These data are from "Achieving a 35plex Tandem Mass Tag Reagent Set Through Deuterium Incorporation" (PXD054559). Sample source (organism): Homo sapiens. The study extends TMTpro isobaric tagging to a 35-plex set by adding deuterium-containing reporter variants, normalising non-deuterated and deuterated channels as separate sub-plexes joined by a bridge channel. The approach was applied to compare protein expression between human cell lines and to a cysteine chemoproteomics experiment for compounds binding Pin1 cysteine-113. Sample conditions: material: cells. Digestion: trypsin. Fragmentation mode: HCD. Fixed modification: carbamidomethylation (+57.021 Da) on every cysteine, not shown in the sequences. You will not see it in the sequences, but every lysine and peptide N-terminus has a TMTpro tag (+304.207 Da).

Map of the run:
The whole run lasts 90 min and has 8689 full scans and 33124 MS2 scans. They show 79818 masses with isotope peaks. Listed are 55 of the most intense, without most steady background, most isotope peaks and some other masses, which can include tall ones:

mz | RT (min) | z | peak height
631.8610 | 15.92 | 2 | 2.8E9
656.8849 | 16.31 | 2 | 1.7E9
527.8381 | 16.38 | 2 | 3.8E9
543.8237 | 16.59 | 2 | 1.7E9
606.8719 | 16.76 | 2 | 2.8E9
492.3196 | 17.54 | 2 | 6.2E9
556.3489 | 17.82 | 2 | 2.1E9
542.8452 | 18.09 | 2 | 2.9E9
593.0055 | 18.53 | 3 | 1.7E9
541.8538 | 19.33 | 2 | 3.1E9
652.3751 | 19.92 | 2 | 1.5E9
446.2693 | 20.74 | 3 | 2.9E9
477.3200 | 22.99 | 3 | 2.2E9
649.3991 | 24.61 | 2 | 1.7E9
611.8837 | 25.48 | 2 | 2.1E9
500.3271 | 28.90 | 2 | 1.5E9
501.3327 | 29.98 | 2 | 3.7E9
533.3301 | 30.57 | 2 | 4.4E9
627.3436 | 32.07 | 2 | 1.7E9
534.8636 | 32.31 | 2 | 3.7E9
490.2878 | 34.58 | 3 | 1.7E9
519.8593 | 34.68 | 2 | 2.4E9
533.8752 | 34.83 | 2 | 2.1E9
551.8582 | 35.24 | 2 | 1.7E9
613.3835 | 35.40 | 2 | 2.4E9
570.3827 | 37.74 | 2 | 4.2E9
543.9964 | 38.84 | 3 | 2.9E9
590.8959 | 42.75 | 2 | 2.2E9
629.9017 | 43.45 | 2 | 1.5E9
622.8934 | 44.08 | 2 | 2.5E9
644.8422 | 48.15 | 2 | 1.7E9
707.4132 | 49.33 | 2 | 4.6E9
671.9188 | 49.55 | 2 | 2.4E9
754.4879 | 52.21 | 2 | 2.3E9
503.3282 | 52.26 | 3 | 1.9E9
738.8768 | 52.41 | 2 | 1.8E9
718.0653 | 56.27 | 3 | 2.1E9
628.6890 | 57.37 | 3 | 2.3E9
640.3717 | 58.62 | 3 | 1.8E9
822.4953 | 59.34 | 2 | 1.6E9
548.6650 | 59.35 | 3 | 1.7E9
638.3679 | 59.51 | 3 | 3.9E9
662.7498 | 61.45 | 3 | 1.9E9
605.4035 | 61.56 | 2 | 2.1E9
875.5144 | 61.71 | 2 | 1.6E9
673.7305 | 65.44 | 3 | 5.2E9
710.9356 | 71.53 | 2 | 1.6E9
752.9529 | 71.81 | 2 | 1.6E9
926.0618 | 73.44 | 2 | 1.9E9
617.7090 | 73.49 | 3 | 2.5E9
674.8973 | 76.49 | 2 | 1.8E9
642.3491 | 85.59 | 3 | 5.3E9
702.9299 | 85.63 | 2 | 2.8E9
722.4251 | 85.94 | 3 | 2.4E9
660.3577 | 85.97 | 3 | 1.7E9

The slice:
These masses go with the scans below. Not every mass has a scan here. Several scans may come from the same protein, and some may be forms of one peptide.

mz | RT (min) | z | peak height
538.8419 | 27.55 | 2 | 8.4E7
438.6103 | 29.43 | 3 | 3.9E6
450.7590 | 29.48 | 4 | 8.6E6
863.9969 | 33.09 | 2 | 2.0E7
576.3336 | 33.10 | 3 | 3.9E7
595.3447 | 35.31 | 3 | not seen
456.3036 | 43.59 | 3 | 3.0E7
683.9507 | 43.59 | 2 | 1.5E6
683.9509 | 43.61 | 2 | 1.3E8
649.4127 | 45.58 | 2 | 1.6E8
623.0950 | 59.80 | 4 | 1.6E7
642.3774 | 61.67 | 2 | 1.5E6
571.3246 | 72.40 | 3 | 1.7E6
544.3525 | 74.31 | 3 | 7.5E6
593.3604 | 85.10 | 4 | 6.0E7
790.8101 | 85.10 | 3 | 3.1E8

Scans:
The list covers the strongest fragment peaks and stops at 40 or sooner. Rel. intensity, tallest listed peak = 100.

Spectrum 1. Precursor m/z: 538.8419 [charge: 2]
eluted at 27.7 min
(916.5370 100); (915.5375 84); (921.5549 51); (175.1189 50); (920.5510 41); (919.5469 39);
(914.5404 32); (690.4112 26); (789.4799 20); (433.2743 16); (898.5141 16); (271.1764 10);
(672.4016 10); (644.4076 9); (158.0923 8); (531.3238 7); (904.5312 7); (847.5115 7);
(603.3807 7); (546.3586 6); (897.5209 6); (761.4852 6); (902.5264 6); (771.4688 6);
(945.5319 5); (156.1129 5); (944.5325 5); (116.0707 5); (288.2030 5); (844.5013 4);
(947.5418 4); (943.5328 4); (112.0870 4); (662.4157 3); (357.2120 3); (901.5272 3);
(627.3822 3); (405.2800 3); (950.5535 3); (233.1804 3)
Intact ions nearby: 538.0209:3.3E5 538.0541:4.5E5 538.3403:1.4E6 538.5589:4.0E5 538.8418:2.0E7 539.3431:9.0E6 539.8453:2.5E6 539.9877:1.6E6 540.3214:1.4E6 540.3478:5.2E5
Assignment: QIGSVIR (prob. 99%)
Ion assignments:
mz,ion
175.1189,y1
288.2030,y2
531.3238,y5
644.4076,y6
433.2743,b1
546.3586,b2
603.3807,b3
690.4112,b4
789.4799,b5
158.0923,y1-NH3
271.1764,y2-NH3
627.3822,y6-NH3
672.4016,b4-H2O
771.4688,b5-H2O
405.2800,a1
662.4157,a4
761.4852,a5
357.2120,internal IGSV
112.0870,R-NH3 immonium

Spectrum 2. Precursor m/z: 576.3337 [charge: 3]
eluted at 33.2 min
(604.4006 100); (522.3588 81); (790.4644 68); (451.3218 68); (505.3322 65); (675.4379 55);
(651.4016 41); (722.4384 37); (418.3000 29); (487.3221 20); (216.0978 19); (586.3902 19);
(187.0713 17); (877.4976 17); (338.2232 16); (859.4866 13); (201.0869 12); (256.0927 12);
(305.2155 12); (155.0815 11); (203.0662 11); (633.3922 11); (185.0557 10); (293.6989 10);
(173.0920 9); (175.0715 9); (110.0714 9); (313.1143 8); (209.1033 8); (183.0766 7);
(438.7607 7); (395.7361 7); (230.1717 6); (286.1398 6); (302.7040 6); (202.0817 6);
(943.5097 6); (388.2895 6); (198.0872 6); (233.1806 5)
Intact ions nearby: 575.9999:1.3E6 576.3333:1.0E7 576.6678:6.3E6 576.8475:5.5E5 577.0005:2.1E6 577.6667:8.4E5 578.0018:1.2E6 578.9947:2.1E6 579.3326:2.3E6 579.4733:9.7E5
Assignment: LSVADSQAEAK (prob. 99%)
Ion assignments:
mz,ion
451.3218,y1
522.3588,y2
651.4016,y3
722.4384,y4
418.3000,b1
505.3322,b2
604.4006,b3
675.4379,b4
790.4644,b5
877.4976,b6
633.3922,y3-H2O
487.3221,b2-H2O
586.3902,b3-H2O
859.4866,b6-H2O
173.0920,internal AE-CO
175.0715,internal DS-CO
183.0766,internal AE-H2O
185.0557,internal DS-H2O
187.0713,internal AD
198.0872,internal SQ-H2O
201.0869,internal AE
203.0662,internal DS
216.0978,internal SQ
286.1398,internal VAD
305.2155,cleaved tag

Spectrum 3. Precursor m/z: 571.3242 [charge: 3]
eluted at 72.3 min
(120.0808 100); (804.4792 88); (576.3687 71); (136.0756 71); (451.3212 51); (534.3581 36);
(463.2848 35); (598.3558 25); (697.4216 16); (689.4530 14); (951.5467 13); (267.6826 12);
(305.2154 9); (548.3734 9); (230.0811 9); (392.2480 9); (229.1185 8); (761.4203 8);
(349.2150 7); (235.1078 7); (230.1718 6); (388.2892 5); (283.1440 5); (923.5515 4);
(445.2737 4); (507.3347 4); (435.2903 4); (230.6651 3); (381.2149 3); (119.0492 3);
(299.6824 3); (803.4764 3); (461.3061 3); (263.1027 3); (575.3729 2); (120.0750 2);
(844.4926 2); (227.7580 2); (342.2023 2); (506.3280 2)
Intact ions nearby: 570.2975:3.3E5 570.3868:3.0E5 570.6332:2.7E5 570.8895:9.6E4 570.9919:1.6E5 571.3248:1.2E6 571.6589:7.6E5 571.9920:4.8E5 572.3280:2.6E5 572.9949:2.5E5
Assignment: SALLDFYM(+15.99)K (prob. 99%)
Ion assignments:
mz,ion
451.3212,y1
598.3558,y2
299.6824,y2++
761.4203,y3
381.2149,y3++
392.2480,b1
463.2848,b2
576.3687,b3
689.4530,b4
804.4792,b5
951.5467,b6
534.3581,y2-CH4SO
267.6826,y2-CH4SO++
697.4216,y3-CH4SO
349.2150,y3-CH4SO++
844.4926,y4-CH4SO
445.2737,b2-H2O
435.2903,a2
548.3734,a3
923.5515,a6
229.1185,internal LD
235.1078,internal DF-CO
263.1027,internal DF
342.2023,internal LLD
120.0808,F immonium
136.0756,Y immonium
305.2154,cleaved tag

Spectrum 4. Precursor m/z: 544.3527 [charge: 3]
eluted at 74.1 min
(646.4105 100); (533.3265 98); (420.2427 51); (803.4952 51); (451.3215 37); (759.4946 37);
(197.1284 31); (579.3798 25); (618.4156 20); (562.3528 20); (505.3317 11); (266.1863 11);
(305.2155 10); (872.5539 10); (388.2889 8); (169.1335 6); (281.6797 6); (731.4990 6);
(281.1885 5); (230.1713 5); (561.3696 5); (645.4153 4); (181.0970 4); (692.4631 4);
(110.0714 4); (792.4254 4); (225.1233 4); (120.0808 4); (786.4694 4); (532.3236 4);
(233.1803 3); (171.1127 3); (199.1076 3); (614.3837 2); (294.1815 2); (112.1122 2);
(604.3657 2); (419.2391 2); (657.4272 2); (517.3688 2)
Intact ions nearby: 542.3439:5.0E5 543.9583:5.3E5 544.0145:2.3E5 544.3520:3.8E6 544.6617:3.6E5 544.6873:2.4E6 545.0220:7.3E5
Assignment: DLILPT(-18.01)IQK (prob. 85%)
Ion assignments:
mz,ion
451.3215,y1
579.3798,y2
692.4631,y3
872.5539,y5
420.2427,b1
533.3265,b2
646.4105,b3
759.4946,b4
561.3696,y2-H2O
562.3528,y2-NH3
281.6797,y2-NH3++
505.3317,a2
618.4156,a3
731.4990,a4
169.1335,internal T(-18.01)I-CO
181.0970,internal PT(-18.01)
197.1284,internal T(-18.01)I
294.1815,internal LPT(-18.01)
305.2155,cleaved tag

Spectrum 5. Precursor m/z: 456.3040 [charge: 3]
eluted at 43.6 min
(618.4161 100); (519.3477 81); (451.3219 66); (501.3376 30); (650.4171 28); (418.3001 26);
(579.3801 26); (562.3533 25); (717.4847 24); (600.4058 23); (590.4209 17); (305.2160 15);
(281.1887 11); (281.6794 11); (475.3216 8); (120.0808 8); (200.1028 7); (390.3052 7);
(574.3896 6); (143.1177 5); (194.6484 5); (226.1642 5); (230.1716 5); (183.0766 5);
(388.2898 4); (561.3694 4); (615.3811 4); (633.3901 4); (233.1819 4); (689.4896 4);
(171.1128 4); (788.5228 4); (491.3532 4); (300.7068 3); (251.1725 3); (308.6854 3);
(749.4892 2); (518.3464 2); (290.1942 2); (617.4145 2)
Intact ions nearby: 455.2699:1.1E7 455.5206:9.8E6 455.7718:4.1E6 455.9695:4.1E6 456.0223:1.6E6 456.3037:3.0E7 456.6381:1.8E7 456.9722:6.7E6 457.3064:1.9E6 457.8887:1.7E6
Assignment: LTVVAQK (prob. 99%)
Ion assignments:
mz,ion
451.3219,y1
226.1642,y1++
579.3801,y2
290.1942,y2++
650.4171,y3
749.4892,y4
418.3001,b1
519.3477,b2
618.4161,b3
717.4847,b4
788.5228,b5
561.3694,y2-H2O
562.3533,y2-NH3
281.6794,y2-NH3++
633.3901,y3-NH3
501.3376,b2-H2O
600.4058,b3-H2O
390.3052,a1
491.3532,a2
590.4209,a3
689.4896,a4
143.1177,internal VA-CO
171.1128,internal VA
200.1028,internal AQ
305.2160,cleaved tag

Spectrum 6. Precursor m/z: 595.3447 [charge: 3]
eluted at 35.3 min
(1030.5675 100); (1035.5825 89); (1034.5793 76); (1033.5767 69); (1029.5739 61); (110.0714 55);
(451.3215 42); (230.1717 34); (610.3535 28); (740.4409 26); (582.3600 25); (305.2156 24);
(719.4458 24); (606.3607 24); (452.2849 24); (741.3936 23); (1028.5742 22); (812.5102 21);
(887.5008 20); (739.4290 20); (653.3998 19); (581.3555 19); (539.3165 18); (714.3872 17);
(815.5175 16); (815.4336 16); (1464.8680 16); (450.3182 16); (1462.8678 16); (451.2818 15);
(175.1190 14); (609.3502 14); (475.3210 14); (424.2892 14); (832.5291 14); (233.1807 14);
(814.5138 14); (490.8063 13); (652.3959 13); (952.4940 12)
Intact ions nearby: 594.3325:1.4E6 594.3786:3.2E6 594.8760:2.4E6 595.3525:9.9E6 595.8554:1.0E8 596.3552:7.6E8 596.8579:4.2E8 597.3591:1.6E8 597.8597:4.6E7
Assignment: AVMLLHTHTITSR (prob. 99%)
Ion assignments:
mz,ion
175.1190,y1
714.3872,y6
815.4336,y7
952.4940,y8
475.3210,b2
606.3607,b3
719.4458,b4
832.5291,b5
814.5138,b5-H2O
110.0714,H immonium
305.2156,cleaved tag

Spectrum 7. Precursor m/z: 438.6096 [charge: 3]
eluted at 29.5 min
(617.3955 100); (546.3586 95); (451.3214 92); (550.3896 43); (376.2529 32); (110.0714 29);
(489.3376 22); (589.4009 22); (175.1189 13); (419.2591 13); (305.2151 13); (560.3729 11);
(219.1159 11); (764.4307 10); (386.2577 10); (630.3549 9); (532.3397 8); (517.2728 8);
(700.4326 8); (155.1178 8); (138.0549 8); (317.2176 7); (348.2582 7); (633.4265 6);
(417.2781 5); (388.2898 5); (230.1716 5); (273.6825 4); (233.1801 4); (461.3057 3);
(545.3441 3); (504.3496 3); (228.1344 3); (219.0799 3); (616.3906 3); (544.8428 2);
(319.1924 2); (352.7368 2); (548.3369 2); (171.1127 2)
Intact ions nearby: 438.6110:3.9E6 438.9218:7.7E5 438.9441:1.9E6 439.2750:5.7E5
Assignment: ALGAM(+15.99)VK (prob. 99%)
Ion assignments:
mz,ion
451.3214,y1
550.3896,y2
376.2529,b1
489.3376,b2
546.3586,b3
617.3955,b4
764.4307,b5
633.4265,y3-CH4SO
700.4326,b5-CH4SO
348.2582,a1
589.4009,a4
417.2781,prec-CH4SO+++
171.1127,internal LG
219.0799,internal AM(+15.99)
305.2151,cleaved tag

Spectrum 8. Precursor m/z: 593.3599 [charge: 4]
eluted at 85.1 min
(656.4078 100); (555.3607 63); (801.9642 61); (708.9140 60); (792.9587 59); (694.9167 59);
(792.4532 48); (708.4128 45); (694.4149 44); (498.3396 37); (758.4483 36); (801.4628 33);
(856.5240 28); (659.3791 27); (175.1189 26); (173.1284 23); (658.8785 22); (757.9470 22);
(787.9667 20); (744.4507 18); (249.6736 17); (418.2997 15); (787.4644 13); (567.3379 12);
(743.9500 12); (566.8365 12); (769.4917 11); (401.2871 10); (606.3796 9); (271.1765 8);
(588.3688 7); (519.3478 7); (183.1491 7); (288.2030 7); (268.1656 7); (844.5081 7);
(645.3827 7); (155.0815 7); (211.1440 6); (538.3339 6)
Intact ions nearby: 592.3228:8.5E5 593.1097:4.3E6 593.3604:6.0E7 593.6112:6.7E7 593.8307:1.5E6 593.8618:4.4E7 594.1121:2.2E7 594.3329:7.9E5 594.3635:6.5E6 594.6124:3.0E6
Assignment: LTSADALRPSVVSITGPLIR (prob. 99%)
Ion assignments:
mz,ion
175.1189,y1
288.2030,y2
401.2871,y3
498.3396,y4
249.6736,y4++
555.3607,y5
656.4078,y6
769.4917,y7
856.5240,y8
418.2997,b1
519.3478,b2
606.3796,b3
566.8365,b8++
658.8785,b10++
708.4128,b11++
757.9470,b12++
801.4628,b13++
271.1765,y2-NH3
538.3339,y5-NH3
588.3688,b3-H2O
155.0815,internal GP
183.1491,internal PL-CO
211.1440,internal PL
268.1656,internal GPL
567.3379,b8++ M+1
659.3791,b10++ M+1
708.9140,b11++ M+1
758.4483,b12++ M+1
801.9642,b13++ M+1

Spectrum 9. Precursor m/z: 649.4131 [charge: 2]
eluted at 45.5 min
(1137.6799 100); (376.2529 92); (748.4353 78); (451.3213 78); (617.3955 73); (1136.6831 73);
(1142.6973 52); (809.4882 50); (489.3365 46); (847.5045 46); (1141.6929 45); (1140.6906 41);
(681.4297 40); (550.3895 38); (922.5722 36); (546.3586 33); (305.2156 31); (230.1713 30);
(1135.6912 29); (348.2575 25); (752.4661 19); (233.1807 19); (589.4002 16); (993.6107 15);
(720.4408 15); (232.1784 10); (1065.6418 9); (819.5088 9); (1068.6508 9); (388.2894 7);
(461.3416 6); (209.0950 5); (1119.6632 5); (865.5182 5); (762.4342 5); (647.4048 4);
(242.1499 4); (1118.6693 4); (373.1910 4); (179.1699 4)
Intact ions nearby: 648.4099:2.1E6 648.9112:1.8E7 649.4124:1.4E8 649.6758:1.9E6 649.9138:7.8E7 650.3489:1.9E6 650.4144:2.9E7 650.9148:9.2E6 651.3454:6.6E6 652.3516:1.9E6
Compared with scan 7, this peptide measures about 16.00 Da lighter. Shared peaks include scan 7's b1, b2, b3, b4, y1 and y2. Moved by the same mass: that scan's b5 to 748.4353.
Assignment: ALGAMVK (prob. 99%)
Ion assignments:
mz,ion
451.3213,y1
550.3895,y2
681.4297,y3
752.4661,y4
809.4882,y5
922.5722,y6
376.2529,b1
489.3365,b2
546.3586,b3
617.3955,b4
748.4353,b5
847.5045,b6
348.2575,a1
461.3416,a2
589.4002,a4
720.4408,a5
819.5088,a6
242.1499,internal LGA
373.1910,internal LGAM
305.2156,cleaved tag

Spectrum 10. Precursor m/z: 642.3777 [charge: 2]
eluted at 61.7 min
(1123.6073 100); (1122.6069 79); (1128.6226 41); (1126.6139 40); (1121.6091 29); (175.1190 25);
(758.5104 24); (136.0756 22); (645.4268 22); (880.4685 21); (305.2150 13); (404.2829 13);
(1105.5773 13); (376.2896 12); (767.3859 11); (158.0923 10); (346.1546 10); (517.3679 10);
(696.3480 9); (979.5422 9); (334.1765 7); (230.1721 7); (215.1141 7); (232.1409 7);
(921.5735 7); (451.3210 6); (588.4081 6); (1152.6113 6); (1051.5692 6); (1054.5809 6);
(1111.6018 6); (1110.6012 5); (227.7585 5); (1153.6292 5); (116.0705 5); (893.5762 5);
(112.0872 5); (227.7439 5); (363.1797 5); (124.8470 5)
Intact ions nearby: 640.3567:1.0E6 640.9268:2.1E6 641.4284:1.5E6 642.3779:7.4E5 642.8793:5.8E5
Assignment: VLAGLYMGR (prob. 99%)
Ion assignments:
mz,ion
175.1190,y1
232.1409,y2
363.1797,y3
696.3480,y6
767.3859,y7
880.4685,y8
404.2829,b1
517.3679,b2
588.4081,b3
645.4268,b4
758.5104,b5
921.5735,b6
158.0923,y1-NH3
215.1141,y2-NH3
346.1546,y3-NH3
376.2896,a1
893.5762,a6
334.1765,internal GLY
112.0872,R-NH3 immonium
136.0756,Y immonium
305.2150,cleaved tag

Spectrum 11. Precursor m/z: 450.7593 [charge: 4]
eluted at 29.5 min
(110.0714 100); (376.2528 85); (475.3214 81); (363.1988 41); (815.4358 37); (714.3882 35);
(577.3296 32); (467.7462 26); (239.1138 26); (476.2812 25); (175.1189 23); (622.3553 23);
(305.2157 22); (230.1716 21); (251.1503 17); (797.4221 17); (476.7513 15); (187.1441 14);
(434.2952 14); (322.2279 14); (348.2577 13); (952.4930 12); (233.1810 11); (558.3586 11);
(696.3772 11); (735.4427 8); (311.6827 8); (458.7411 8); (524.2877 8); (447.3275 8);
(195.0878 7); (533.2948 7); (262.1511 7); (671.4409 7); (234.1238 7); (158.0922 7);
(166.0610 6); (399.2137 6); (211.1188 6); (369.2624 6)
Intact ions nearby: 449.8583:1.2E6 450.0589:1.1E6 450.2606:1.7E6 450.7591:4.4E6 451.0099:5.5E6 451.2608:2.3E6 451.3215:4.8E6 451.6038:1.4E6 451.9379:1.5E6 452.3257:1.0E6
Relative to scan 6, the neutral mass is about 16.00 Da heavier. Shared peaks include scan 6's b2, y1, y6, y7 and y8. Shifted by that mass: that scan's b3 to 622.3553, b4 to 735.4427.
Assignment: AVM(+15.99)LLHTHTITSR (prob. 99%)
Ion assignments:
mz,ion
175.1189,y1
262.1511,y2
363.1988,y3
476.2812,y4
577.3296,y5
714.3882,y6
815.4358,y7
952.4930,y8
476.7513,y8++
533.2948,y9++
376.2528,b1
475.3214,b2
622.3553,b3
735.4427,b4
158.0922,y1-NH3
696.3772,y6-H2O
797.4221,y7-H2O
399.2137,y7-H2O++
467.7462,y8-H2O++
524.2877,y9-H2O++
558.3586,b3-CH4SO
671.4409,b4-CH4SO
348.2577,a1
447.3275,a2
211.1188,internal HT-CO
239.1138,internal HT
251.1503,internal LH
110.0714,H immonium
305.2157,cleaved tag

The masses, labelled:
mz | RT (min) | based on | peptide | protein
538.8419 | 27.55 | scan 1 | QIGSVIR | GCN1
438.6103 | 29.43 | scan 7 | ALGAM(+15.99)VK | GCN1
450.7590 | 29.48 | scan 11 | AVM(+15.99)LLHTHTITSR | GCN1
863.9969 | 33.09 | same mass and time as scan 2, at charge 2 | LSVADSQAEAK | GCN1
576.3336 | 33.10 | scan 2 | LSVADSQAEAK | GCN1
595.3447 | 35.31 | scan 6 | AVMLLHTHTITSR | GCN1
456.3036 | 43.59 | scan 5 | LTVVAQK | GCN1
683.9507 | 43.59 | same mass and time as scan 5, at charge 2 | LTVVAQK | GCN1
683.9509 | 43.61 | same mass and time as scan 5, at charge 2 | LTVVAQK | GCN1
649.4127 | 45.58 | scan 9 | ALGAMVK | GCN1
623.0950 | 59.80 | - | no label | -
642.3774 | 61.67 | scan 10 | VLAGLYMGR | GCN1
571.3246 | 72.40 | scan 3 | SALLDFYM(+15.99)K | GCN1
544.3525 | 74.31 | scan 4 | DLILPT(-18.01)IQK | GCN1
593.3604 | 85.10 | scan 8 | LTSADALRPSVVSITGPLIR | GCN1
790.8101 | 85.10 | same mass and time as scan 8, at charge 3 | LTSADALRPSVVSITGPLIR | GCN1

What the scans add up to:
- Scans 1, 2, 3, 4, 5, 6, 7, 8, 9, 10 and 11: 9 peptides of Stalled ribosome sensor GCN1 (GCN1, Q92616). These scans cover residues 221-229, 260-268, 353-359, 499-509, 950-962, 1564-1570, 1680-1686, 1885-1893 and 2293-2312 of its 2671 residues.